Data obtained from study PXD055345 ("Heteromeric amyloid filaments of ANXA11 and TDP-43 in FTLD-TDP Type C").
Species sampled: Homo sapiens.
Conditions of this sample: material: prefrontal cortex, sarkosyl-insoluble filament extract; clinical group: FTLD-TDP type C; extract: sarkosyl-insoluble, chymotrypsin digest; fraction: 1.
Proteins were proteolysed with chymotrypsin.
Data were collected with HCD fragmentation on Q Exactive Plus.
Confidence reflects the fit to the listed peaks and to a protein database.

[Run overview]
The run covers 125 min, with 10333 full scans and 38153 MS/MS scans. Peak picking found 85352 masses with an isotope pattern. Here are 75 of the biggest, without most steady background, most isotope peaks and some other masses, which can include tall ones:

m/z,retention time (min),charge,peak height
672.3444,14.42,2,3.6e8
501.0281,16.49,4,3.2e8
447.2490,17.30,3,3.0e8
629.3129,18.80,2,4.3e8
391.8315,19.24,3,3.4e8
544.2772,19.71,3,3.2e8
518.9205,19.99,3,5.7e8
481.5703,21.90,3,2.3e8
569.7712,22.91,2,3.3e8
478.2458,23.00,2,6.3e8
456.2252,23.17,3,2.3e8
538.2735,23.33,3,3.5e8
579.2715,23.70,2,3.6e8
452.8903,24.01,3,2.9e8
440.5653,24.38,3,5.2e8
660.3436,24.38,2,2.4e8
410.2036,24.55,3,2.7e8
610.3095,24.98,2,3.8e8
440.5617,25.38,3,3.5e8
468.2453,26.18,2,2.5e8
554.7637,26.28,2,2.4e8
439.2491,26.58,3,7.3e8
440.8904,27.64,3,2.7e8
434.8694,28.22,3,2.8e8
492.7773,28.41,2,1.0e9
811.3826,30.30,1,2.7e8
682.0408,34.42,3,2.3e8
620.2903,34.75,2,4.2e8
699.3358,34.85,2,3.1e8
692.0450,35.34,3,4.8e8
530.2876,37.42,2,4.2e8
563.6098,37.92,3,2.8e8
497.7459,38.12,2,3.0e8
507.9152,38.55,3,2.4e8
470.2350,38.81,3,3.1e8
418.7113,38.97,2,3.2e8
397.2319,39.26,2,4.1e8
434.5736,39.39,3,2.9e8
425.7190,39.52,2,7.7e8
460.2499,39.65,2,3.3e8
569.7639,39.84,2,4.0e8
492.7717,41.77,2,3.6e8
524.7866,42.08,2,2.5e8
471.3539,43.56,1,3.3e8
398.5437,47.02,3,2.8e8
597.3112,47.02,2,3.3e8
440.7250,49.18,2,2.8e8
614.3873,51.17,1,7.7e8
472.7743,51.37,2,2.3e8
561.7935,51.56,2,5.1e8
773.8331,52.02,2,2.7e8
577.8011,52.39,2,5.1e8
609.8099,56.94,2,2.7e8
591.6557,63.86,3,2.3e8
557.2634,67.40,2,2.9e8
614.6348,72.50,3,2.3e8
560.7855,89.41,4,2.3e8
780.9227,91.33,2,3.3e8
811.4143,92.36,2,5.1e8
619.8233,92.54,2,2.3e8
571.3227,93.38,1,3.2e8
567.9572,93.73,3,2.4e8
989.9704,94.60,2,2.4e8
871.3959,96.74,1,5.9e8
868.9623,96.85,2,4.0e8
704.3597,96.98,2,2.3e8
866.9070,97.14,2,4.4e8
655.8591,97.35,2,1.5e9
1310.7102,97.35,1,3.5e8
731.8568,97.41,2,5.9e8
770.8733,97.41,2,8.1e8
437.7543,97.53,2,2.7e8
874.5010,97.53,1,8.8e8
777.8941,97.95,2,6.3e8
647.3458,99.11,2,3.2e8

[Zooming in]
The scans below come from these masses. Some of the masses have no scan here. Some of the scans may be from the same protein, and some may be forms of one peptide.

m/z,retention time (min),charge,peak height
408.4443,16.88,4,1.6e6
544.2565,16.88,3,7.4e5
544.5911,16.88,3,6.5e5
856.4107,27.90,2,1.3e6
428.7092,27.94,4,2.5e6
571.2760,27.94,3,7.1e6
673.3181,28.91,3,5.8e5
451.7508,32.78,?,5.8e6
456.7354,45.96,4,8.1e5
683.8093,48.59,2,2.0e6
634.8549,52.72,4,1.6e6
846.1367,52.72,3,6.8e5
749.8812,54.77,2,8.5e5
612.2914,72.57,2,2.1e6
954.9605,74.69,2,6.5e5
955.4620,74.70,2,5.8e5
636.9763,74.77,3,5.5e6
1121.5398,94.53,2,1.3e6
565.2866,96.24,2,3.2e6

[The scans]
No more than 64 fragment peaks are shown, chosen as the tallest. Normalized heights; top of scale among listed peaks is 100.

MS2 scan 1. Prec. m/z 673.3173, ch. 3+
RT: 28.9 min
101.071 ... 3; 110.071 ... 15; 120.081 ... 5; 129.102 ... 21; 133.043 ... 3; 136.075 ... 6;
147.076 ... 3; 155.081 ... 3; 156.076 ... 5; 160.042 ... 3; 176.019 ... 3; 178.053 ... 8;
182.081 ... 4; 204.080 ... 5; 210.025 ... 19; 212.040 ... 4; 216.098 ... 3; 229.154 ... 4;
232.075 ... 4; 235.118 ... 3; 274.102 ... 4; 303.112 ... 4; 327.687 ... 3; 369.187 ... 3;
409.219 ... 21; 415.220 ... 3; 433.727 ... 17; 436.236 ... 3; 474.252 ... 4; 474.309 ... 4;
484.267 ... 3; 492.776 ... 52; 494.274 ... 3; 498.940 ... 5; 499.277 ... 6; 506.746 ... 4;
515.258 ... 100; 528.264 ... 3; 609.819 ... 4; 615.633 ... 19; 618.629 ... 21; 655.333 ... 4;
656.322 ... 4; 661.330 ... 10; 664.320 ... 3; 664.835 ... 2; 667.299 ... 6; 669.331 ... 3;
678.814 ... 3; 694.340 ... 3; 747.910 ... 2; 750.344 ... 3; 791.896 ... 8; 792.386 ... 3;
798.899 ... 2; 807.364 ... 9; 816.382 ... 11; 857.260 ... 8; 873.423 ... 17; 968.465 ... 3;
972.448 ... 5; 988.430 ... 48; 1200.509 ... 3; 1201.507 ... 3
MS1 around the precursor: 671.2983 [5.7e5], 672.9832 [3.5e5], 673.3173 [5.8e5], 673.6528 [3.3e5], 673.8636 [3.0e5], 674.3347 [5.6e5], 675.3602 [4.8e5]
Best candidate: GDTLNESRDPDRPPERY picked at isotope +1
Confidence: 90%
Assignments:
immonium Y: 136.08
y1: 182.08
b3: 274.10
RDP internal: 369.19
y6 2+: 409.22
y8-NH3 2+: 506.75
y8 2+: 515.26
y15 3+: 615.63
y5: 661.33
prec-NH3 3+: 667.30
b12 2+: 678.81
y11 2+: 694.34
y12-NH3 2+: 750.34
y13-NH3 2+: 807.36
b9: 988.43
b11: 1200.51
b11 isotope: 1201.51

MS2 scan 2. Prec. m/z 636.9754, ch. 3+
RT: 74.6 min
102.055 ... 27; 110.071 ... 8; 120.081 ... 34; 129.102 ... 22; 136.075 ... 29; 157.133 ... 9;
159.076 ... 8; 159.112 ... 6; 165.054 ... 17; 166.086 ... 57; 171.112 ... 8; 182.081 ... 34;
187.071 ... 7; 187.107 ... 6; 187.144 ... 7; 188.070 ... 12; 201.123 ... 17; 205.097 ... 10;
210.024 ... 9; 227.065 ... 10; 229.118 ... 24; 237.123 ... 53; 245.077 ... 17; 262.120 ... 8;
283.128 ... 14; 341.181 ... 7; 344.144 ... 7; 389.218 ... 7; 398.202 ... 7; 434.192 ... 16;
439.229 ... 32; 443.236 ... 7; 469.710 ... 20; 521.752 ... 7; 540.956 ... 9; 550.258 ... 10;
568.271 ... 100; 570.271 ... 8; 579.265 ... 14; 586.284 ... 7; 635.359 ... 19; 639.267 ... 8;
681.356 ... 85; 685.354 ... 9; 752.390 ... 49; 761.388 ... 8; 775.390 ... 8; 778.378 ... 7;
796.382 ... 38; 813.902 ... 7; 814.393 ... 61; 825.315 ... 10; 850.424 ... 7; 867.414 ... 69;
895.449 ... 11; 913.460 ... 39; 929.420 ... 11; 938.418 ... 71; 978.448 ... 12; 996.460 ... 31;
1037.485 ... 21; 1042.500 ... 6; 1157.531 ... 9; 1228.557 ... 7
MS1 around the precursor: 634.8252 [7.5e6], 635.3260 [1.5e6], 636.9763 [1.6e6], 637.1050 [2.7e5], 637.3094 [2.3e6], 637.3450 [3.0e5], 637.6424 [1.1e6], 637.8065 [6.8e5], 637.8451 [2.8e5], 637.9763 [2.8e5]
Best candidate: IDGPKDTSVEDALERTY
Confidence: 99%
Assignments:
immonium E: 102.06
immonium Y: 136.08
DA-CO internal: 159.08
SV-CO internal: 159.11
y1: 182.08
DA internal: 187.07
SV internal: 187.11
a2: 201.12
ED-H2O internal: 227.07
b2: 229.12
ED internal: 245.08
y2: 283.13
y5 2+: 341.18
VED internal: 344.14
DGPK internal: 398.20
y3: 439.23
b10 2+: 521.75
y4-H2O: 550.26
y4: 568.27
b11 2+: 579.27
y5: 681.36
y6: 752.39
b8-H2O: 796.38
b15 2+: 813.90
b8: 814.39
y7: 867.41
b9-H2O: 895.45
b9: 913.46
y8-H2O: 978.45
y8: 996.46
b10: 1042.50
b11: 1157.53
b12: 1228.56

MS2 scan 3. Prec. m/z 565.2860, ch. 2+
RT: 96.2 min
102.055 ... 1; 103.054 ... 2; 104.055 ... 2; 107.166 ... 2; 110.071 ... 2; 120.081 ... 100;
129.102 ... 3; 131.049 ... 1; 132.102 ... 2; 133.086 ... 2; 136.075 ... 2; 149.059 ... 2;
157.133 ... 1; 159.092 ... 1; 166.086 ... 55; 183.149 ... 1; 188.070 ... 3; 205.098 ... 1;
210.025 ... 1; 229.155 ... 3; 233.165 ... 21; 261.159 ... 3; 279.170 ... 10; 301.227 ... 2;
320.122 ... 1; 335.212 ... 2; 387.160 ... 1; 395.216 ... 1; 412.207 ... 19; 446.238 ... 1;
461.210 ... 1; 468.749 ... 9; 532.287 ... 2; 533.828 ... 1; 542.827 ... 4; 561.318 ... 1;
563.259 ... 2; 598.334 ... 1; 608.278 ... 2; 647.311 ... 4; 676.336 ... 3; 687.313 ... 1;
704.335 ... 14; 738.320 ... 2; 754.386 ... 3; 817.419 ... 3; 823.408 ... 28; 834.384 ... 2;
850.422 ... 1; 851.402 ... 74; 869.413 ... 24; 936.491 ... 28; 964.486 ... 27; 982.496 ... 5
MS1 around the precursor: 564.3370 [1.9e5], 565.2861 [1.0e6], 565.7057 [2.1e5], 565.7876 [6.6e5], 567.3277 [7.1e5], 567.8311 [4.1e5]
Best candidate: FIDRDGFLF
Confidence: 70%
Alternatives: FLDRDGFLF (prob. 30%)
These differ only by I and L, which have the same mass.
Assignments for the leading candidate:
immonium F: 120.08
y1: 166.09
GF internal: 205.10
a2: 233.17
b2: 261.16
y2: 279.17
DGF internal: 320.12
DRD internal: 387.16
b4: 532.29
b5: 647.31
a6: 676.34
b6-NH3: 687.31
b6: 704.34
y6: 754.39
a7: 823.41
b7-NH3: 834.38
b7: 851.40
y7: 869.41
a8: 936.49
b8: 964.49
y8: 982.50

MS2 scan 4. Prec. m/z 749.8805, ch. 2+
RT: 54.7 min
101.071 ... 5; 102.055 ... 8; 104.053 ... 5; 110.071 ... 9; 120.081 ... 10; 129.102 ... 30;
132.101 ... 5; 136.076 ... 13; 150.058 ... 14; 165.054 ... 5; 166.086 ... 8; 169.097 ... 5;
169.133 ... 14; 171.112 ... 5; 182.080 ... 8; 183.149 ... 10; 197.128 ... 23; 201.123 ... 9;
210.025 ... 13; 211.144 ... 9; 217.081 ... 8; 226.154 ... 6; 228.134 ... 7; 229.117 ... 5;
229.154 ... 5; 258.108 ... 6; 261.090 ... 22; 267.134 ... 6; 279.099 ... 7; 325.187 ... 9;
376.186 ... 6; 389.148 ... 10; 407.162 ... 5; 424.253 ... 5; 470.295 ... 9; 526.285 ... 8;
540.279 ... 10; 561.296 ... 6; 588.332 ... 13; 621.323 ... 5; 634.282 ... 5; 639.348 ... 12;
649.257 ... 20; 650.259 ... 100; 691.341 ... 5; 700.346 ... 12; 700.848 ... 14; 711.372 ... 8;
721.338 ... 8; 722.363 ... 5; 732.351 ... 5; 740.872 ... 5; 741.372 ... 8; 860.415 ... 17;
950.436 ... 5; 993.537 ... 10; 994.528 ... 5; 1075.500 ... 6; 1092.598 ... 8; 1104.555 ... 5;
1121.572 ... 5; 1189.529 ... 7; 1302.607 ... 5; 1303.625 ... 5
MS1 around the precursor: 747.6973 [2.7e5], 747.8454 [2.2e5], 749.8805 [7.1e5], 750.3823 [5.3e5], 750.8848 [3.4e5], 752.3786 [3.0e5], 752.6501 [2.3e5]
Best candidate: VPLNTNPKEVQEM
Confidence: 99%
Assignments:
immonium Q: 101.07
immonium E: 102.06
immonium M: 104.05
y1: 150.06
a2: 169.13
b2: 197.13
y2-H2O: 261.09
y2: 279.10
PLN internal: 325.19
y3-H2O: 389.15
y3: 407.16
b4: 424.25
PLNTN internal: 540.28
b6: 639.35
y12-H2O 2+: 691.34
y12 2+: 700.35
y12 2+ isotope: 700.85
prec-H2O 2+: 740.87
prec-NH3 2+: 741.37
y7: 860.42
b9: 993.54
y9: 1075.50
b10: 1092.60
y10: 1189.53

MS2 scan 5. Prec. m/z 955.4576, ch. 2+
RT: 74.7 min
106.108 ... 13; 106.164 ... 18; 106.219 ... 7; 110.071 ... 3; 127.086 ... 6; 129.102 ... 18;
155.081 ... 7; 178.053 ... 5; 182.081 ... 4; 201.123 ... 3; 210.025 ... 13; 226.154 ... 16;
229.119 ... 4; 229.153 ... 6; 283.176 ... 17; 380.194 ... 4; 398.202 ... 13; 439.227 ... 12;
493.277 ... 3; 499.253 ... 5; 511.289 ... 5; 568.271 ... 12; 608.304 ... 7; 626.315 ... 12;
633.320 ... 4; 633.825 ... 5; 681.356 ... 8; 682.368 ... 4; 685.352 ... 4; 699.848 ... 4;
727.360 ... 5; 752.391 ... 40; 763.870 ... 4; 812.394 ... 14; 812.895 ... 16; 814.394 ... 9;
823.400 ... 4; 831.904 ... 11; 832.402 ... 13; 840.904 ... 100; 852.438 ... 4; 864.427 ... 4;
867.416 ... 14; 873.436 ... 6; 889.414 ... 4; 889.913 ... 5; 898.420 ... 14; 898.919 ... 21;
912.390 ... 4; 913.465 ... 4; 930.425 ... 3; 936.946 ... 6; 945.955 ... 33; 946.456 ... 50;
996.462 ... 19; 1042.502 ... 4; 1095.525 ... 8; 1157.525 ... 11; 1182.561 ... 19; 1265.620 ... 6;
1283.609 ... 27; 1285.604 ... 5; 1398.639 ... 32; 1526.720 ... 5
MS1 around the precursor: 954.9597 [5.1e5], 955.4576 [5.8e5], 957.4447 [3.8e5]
Best candidate: IDGPKDTSVEDALERTY picked at isotope +1
Confidence: 90%
Assignments:
GP-CO internal: 127.09
GP internal: 155.08
y1: 182.08
a2: 201.12
PK internal: 226.15
b2: 229.12
GPK internal: 283.18
DGPK internal: 398.20
y3: 439.23
b5-H2O: 493.28
b5: 511.29
y4: 568.27
b6-H2O: 608.30
b6: 626.32
y5: 681.36
b7: 727.36
y6: 752.39
y13 2+: 763.87
y14 2+: 812.39
y14 2+ isotope: 812.90
b8: 814.39
y15-H2O 2+: 831.90
y15-NH3 2+: 832.40
y15 2+: 840.90
b16 2+: 864.43
y7: 867.42
y16-H2O 2+: 889.41
y16-NH3 2+: 889.91
y16 2+: 898.42
y16 2+ isotope: 898.92
b9: 913.47
prec-H2O 2+: 945.96
prec-NH3 2+: 946.46
y8: 996.46
b10: 1042.50
y9: 1095.53
b11: 1157.53
y10: 1182.56
y11: 1283.61
y12: 1398.64
y13: 1526.72

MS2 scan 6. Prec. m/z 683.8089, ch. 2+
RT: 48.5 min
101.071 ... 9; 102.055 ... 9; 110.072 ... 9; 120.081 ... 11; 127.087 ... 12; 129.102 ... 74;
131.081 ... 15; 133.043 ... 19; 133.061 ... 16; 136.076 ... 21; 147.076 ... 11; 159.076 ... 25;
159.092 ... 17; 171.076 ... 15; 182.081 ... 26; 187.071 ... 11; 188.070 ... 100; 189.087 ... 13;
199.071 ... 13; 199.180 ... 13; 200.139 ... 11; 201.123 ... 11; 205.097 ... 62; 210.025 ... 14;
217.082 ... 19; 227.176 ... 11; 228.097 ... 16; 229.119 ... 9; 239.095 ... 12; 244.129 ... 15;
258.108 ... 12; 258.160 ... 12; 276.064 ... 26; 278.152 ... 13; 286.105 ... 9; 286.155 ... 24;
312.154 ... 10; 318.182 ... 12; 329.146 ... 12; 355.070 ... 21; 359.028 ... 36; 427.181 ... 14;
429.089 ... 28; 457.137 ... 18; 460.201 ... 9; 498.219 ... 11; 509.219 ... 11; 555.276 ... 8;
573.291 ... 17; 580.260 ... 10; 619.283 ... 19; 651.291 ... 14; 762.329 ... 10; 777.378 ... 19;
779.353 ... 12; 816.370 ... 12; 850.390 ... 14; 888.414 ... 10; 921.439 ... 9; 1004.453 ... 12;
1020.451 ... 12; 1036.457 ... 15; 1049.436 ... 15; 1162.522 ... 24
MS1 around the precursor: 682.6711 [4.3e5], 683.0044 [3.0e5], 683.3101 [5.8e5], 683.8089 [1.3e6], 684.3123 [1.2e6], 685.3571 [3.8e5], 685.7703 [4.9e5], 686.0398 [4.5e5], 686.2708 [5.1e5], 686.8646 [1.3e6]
Best candidate: ASSTDQSEDKIW
Confidence: 90%
Assignments:
immonium Q: 101.07
immonium E: 102.06
a2: 131.08
b2: 159.08
immonium W: 159.09
y1: 205.10
b3-H2O: 228.10
y2: 318.18
b4-H2O: 329.15
SEDK internal: 460.20
y6: 777.38
y7-NH3: 888.41
b10: 1049.44
b11: 1162.52

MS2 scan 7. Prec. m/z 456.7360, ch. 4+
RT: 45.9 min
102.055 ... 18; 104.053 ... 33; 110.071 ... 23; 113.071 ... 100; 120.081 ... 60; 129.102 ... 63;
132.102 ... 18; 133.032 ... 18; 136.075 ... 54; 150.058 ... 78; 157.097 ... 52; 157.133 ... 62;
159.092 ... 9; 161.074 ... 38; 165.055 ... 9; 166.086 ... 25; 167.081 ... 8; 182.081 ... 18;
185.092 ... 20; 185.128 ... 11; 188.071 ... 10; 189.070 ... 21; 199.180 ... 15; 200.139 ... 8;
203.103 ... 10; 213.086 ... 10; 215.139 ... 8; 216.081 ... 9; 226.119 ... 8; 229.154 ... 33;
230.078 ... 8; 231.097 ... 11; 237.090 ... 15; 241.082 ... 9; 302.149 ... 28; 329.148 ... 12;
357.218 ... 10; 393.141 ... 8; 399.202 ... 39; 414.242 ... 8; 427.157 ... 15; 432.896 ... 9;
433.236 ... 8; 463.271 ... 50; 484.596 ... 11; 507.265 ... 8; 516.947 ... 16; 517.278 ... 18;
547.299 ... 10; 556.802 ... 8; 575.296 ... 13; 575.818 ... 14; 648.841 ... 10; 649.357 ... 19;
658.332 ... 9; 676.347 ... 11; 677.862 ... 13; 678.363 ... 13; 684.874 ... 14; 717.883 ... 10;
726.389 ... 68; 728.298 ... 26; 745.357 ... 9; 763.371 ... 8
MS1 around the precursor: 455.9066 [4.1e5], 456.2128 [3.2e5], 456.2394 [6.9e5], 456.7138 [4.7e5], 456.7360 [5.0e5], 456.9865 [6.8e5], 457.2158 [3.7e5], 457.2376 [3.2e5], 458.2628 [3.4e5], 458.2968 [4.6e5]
Best candidate: GMSPPGSVADKRKNPPW
Confidence: 99%
Assignments:
immonium M: 104.05
immonium W: 159.09
a2: 161.07
b2: 189.07
y2: 302.15
y3: 399.20
y11 3+: 433.24
y7 2+: 463.27
y13 3+: 484.60
y14 3+: 516.95
y14 3+ isotope: 517.28
y9-H2O 2+: 547.30
y11 2+: 649.36
y12 2+: 677.86
y12 2+ isotope: 678.36
y13-NH3 2+: 717.88
y13 2+: 726.39

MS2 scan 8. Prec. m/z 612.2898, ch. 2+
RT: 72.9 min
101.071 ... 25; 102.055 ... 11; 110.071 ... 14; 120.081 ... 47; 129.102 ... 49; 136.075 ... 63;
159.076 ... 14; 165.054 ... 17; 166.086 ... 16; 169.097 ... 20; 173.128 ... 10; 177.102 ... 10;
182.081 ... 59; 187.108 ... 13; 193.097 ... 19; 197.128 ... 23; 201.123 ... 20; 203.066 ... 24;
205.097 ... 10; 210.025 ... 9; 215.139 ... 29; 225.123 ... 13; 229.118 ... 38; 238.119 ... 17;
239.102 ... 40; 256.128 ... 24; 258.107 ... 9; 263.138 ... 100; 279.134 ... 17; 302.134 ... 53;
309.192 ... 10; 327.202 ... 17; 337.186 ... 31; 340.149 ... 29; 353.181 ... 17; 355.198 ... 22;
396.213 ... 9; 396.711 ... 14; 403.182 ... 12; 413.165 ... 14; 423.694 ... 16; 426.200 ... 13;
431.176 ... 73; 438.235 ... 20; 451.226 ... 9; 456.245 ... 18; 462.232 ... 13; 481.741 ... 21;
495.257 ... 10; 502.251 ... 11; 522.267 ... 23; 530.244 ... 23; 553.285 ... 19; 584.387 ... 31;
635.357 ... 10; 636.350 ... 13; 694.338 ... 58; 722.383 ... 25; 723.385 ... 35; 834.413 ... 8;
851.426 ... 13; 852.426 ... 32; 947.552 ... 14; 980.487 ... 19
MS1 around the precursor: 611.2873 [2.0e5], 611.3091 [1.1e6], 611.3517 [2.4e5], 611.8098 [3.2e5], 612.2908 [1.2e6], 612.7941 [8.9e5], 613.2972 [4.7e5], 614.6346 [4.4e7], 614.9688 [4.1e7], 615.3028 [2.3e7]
Best candidate: SDVEVPASVTGY
Confidence: 99%
Assignments:
immonium E: 102.06
immonium Y: 136.08
y1: 182.08
b2: 203.07
PAS-H2O internal: 238.12
y2: 239.10
PAS internal: 256.13
b3: 302.13
y3: 340.15
VPAS internal: 355.20
a4: 403.18
b4-H2O: 413.17
b4: 431.18
PASVT internal: 456.25
a5: 502.25
b5: 530.24
y7: 694.34
Further peaks fit a co-eluting peptide: ELQESIAREF, charge 2, m/z 611.31; its peaks: y1 166.09, y3 451.23, y4 522.27, y6 722.38, y7 851.43

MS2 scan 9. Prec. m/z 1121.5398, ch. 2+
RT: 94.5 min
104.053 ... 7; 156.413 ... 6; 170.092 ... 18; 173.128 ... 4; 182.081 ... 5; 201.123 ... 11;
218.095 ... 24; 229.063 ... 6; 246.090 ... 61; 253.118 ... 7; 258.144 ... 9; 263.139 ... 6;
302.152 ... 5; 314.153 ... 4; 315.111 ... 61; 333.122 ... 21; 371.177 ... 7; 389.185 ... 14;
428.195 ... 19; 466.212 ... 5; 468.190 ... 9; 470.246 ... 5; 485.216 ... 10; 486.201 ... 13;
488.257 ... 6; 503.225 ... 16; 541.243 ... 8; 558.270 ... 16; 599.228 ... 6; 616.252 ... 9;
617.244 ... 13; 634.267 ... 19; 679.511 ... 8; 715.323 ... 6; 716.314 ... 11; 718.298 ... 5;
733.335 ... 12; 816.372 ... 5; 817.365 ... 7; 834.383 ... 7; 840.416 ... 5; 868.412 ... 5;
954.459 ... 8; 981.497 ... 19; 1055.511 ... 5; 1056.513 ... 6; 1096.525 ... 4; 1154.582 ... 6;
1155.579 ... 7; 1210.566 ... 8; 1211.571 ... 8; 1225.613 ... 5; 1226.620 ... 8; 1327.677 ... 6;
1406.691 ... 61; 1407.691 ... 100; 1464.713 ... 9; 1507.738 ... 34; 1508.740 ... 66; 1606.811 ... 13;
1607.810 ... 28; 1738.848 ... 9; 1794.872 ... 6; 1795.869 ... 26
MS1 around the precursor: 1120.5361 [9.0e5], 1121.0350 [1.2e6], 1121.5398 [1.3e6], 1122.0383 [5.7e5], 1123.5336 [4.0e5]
Best candidate: NMSLGMVTPVNDLRGSDSIAY picked at isotope +2
Confidence: 99%
Assignments:
immonium M: 104.05
SL-CO internal: 173.13
y1: 182.08
SL internal: 201.12
a2: 218.10
b2-NH3: 229.06
b2: 246.09
y2: 253.12
SLG internal: 258.14
LGM internal: 302.15
b3-H2O: 315.11
b3: 333.12
MSLG internal: 389.19
b4-H2O: 428.20
b5-H2O: 485.22
b5-NH3: 486.20
b5: 503.23
b6-H2O: 616.25
b6-NH3: 617.24
b6: 634.27
b7-H2O: 715.32
b7-NH3: 716.31
b7: 733.34
b8-H2O: 816.37
b8: 834.38
y8: 868.41
y9: 981.50
y10: 1096.53
y11: 1210.57
y11 isotope: 1211.57
y13: 1406.69
y13 isotope: 1407.69
y14: 1507.74
y14 isotope: 1508.74
y15: 1606.81
y15 isotope: 1607.81
y17: 1794.87
y17 isotope: 1795.87

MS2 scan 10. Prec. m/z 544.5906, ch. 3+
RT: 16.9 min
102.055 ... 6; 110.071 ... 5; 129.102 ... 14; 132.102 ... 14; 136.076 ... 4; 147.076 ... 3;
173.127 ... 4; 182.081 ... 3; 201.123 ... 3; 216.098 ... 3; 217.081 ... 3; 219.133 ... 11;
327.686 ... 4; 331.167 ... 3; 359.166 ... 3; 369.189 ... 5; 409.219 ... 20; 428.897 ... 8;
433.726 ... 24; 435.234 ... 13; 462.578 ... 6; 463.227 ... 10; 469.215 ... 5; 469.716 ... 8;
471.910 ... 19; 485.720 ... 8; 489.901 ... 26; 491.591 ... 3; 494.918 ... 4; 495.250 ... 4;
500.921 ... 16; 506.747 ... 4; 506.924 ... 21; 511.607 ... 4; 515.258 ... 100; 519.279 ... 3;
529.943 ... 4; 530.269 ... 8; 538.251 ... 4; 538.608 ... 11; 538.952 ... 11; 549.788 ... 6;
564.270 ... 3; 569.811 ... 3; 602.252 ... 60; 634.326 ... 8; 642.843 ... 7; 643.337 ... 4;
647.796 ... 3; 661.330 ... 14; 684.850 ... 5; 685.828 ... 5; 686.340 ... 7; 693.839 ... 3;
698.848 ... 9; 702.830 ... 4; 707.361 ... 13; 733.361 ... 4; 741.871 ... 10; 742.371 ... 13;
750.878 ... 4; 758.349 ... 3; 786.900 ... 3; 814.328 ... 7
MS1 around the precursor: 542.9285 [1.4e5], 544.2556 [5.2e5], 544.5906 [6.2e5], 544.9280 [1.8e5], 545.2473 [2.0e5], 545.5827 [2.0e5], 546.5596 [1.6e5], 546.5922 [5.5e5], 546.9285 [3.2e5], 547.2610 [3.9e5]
Best candidate: NESRDPDRPPERY picked at isotope +1
Confidence: 90%
Assignments:
immonium E: 102.06
immonium Y: 136.08
y1: 182.08
a2: 216.10
y5 2+: 331.17
SRD internal: 359.17
RDP internal: 369.19
y6 2+: 409.22
y11 3+: 463.23
b4-H2O: 469.22
b8 2+: 485.72
y8-NH3 2+: 506.75
y8 2+: 515.26
prec-H2O 3+: 538.25
b5: 602.25
y5: 661.33
y11-NH3 2+: 685.83
b7: 814.33

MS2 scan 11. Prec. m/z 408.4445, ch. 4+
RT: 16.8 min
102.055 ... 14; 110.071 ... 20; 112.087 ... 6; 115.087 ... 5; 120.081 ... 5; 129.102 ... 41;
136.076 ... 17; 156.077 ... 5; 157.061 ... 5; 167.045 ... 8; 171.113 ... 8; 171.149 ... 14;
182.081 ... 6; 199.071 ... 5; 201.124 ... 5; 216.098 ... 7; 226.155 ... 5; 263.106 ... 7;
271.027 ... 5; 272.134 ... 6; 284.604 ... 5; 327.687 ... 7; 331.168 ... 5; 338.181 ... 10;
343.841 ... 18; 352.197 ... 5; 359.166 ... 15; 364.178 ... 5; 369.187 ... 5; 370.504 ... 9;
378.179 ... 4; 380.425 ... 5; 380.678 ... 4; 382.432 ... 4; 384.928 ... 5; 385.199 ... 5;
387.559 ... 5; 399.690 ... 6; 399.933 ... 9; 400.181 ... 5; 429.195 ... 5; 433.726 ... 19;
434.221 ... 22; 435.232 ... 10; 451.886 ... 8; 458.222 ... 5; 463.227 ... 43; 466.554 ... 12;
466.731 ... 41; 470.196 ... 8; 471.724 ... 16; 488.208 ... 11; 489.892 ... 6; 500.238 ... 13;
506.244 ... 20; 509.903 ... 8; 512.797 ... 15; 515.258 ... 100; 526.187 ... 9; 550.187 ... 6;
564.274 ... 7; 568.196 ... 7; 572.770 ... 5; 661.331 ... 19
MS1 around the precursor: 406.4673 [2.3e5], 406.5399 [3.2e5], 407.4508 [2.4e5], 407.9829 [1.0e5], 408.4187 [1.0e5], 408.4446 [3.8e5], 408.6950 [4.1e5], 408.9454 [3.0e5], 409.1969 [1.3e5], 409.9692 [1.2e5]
Best candidate: NESRDPDRPPERY
Confidence: 99%
Assignments:
immonium E: 102.06
immonium R-NH3: 112.09
immonium Y: 136.08
y1: 182.08
a2: 216.10
RD internal: 272.13
y5 2+: 331.17
y2: 338.18
y8 3+: 343.84
SRD internal: 359.17
RDP internal: 369.19
y10 3+: 434.22
y7-NH3 2+: 458.22
y11 3+: 463.23
y7 2+: 466.73
b4-NH3: 470.20
ESRD internal: 488.21
y12 3+: 506.24
y8 2+: 515.26
y4: 564.27
y9 2+: 572.77
y5: 661.33

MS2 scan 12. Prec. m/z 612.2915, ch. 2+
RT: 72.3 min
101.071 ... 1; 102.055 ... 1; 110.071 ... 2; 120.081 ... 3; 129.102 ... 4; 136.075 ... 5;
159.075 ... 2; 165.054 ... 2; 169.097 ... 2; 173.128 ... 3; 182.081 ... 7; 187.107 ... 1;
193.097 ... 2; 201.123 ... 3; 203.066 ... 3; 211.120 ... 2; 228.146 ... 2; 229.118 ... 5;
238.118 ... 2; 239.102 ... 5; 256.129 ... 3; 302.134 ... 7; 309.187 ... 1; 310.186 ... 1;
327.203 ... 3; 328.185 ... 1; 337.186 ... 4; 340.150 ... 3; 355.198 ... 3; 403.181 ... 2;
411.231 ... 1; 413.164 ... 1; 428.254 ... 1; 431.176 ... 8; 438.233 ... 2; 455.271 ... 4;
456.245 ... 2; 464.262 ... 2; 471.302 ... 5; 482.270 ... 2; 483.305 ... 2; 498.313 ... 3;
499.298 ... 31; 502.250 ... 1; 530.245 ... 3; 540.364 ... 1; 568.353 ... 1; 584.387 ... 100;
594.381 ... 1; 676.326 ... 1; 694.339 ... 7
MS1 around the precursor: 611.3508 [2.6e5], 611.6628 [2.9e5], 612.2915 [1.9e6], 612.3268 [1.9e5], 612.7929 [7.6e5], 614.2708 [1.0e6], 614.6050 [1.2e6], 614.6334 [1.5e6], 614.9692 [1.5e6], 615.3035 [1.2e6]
Same precursor as scan 8. Shared peaks include that scan's b2, b3, b4, b5, y1, y2, y3 and y7.
Best candidate: SDVEVPASVTGY
Confidence: 99%
Assignments:
immonium E: 102.06
immonium Y: 136.08
y1: 182.08
b2: 203.07
y2: 239.10
b3: 302.13
y3: 340.15
a4: 403.18
b4-H2O: 413.16
b4: 431.18
a5: 502.25
b5: 530.25
y7-H2O: 676.33
y7: 694.34

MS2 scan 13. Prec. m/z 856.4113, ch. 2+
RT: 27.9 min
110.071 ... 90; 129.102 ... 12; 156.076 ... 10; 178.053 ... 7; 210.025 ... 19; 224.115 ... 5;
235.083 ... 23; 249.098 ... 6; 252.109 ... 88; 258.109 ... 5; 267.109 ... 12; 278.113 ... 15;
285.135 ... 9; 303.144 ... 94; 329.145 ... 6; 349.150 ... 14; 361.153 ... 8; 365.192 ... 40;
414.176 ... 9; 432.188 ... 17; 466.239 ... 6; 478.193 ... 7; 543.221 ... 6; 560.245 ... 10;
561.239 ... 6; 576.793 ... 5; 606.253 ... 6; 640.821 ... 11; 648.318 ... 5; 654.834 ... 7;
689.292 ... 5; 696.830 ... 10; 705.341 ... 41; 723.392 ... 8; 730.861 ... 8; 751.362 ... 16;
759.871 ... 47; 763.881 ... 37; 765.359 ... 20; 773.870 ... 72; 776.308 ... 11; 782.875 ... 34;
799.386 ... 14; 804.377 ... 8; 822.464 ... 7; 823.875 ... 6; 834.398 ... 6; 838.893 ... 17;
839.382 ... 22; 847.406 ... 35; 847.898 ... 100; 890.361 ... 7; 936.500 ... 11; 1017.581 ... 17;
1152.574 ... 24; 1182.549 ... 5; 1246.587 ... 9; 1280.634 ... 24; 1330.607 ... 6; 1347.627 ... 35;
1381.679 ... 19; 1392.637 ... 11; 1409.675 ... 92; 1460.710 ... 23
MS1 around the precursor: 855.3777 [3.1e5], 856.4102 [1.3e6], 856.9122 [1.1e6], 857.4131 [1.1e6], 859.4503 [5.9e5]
Best candidate: NHITTRVNSEQEHF
Confidence: 99%
Assignments:
immonium H: 110.07
a2: 224.12
b2-NH3: 235.08
EH-H2O internal: 249.10
b2: 252.11
EQ internal: 258.11
EH internal: 267.11
y2-H2O: 285.14
y2: 303.14
b3: 365.19
y3-H2O: 414.18
y3: 432.19
b4: 466.24
y4-NH3: 543.22
y4: 560.25
b10 2+: 576.79
b11 2+: 640.82
y5: 689.29
b12-NH3 2+: 696.83
b12 2+: 705.34
b6: 723.39
y12 2+: 730.86
b13-NH3 2+: 765.36
b13 2+: 773.87
y13 2+: 799.39
b7: 822.46
prec-H2O 2+: 847.41
prec-NH3 2+: 847.90
y7: 890.36
b8: 936.50
b10: 1152.57
y10: 1246.59
b11: 1280.63
y11-NH3: 1330.61
y11: 1347.63
a12: 1381.68
b12-NH3: 1392.64
b12: 1409.68
y12: 1460.71

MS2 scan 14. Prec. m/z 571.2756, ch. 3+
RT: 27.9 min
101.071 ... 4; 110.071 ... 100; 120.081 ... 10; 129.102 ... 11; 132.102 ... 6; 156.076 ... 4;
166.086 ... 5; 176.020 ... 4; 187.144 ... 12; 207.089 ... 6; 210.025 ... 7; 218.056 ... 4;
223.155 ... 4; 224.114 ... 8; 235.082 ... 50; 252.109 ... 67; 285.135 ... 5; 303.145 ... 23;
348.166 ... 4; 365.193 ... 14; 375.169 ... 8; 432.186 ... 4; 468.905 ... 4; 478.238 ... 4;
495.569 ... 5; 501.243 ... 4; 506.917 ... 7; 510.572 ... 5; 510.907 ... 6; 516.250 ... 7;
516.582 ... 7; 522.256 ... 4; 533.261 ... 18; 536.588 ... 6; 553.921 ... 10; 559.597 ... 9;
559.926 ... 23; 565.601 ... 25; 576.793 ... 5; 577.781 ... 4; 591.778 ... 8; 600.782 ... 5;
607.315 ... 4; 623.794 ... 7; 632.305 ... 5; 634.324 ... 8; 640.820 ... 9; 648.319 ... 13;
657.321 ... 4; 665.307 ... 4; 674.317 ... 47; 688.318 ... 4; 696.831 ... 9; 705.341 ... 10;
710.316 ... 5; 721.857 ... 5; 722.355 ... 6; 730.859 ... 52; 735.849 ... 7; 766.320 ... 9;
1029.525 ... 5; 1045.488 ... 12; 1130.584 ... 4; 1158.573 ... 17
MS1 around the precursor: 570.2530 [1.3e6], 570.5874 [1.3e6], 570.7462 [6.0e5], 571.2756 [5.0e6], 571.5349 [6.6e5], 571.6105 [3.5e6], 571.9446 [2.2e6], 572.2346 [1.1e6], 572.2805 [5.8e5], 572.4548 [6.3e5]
Same neutral mass as scan 13, at another charge and at about the same time. The peaks in common include scan 13's b2, b3, b10 2+, b11 2+, b12 2+, y2, y3 and y12 2+.
Best candidate: NHITTRVNSEQEHF
Confidence: 99%
Assignments:
immonium Q: 101.07
immonium H: 110.07
immonium F: 120.08
y1: 166.09
a2: 224.11
b2-NH3: 235.08
b2: 252.11
y2-H2O: 285.14
y2: 303.15
b3-NH3: 348.17
b3: 365.19
y3: 432.19
y13 3+: 533.26
prec-NH3 3+: 565.60
b10 2+: 576.79
y10 2+: 623.79
b11-NH3 2+: 632.31
b11 2+: 640.82
y11-H2O 2+: 665.31
y11 2+: 674.32
b12-NH3 2+: 696.83
b12 2+: 705.34
y12-H2O 2+: 721.86
y12-H2O 2+ isotope: 722.36
y12 2+: 730.86

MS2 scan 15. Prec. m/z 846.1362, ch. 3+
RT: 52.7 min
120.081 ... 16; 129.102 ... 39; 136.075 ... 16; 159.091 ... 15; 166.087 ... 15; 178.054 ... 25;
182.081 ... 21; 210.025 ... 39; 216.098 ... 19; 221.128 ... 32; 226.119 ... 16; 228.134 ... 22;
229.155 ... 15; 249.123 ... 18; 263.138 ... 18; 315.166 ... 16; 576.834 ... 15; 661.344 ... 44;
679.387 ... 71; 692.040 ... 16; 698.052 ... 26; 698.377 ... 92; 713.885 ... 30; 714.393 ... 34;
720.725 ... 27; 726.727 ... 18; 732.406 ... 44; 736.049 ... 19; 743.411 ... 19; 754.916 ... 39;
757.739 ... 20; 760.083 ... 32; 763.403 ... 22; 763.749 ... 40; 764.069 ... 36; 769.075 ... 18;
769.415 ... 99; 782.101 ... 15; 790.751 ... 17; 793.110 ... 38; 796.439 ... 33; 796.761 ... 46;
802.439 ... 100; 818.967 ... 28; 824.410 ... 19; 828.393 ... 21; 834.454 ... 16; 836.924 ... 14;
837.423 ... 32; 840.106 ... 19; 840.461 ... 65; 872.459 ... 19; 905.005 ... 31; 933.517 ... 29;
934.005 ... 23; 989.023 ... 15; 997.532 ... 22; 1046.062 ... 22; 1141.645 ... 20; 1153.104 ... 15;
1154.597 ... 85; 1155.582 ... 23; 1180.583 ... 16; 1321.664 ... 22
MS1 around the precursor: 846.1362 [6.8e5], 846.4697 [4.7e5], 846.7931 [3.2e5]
Best candidate: RNKIREQNLQDIKTAGPQSQVL
Confidence: 90%
Assignments:
b9 2+: 576.83
b11 2+: 698.38
b12 2+: 754.92
b13 2+: 818.97
prec-NH3 3+: 840.46
b15 2+: 905.01
b16 2+: 933.52
b18 2+: 1046.06
y11: 1141.65

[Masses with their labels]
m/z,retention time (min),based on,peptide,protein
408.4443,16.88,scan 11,NESRDPDRPPERY,KCTD12
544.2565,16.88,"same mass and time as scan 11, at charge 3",NESRDPDRPPERY,KCTD12
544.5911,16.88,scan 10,NESRDPDRPPERY picked at isotope +1,KCTD12
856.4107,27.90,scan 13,NHITTRVNSEQEHF,ADD1
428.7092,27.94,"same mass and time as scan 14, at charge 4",NHITTRVNSEQEHF,ADD1
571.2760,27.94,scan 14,NHITTRVNSEQEHF,ADD1
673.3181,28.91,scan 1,GDTLNESRDPDRPPERY picked at isotope +1,KCTD12
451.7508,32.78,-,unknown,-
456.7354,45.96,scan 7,GMSPPGSVADKRKNPPW,MRPL24
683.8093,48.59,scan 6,ASSTDQSEDKIW,KCTD12
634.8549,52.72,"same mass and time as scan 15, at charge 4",RNKIREQNLQDIKTAGPQSQVL,ADD1
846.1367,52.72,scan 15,RNKIREQNLQDIKTAGPQSQVL,ADD1
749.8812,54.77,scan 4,VPLNTNPKEVQEM,ADD1
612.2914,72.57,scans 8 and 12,SDVEVPASVTGY,ADD1
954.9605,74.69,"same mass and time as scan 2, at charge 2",IDGPKDTSVEDALERTY,MRPL24
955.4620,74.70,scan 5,IDGPKDTSVEDALERTY picked at isotope +1,MRPL24
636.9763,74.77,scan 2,IDGPKDTSVEDALERTY,MRPL24
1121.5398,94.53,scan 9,NMSLGMVTPVNDLRGSDSIAY picked at isotope +2,ADD1
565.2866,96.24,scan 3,FIDRDGFLF (I or L uncertain),KCTD12 (or a close relative)

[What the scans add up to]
- Scans 1, 3, 6, 10 and 11: 4 peptides of BTB/POZ domain-containing protein KCTD12 (KCTD12, Q96CX2). These scans cover residues 81-89, 250-266 and 303-314 of its 325 residues. 1 of the peptides could also come from a close relative.
- Scans 2, 5 and 7: 2 peptides of Large ribosomal subunit protein uL24m (MRPL24, Q96A35). These scans cover residues 22-38 and 171-187 of its 216 residues.
- Scans 4, 8, 9, 12, 13, 14 and 15: 5 peptides of Alpha-adducin (ADD1, P35611). These scans cover residues 118-138, 167-180, 408-419 and 490-524 of its 737 residues.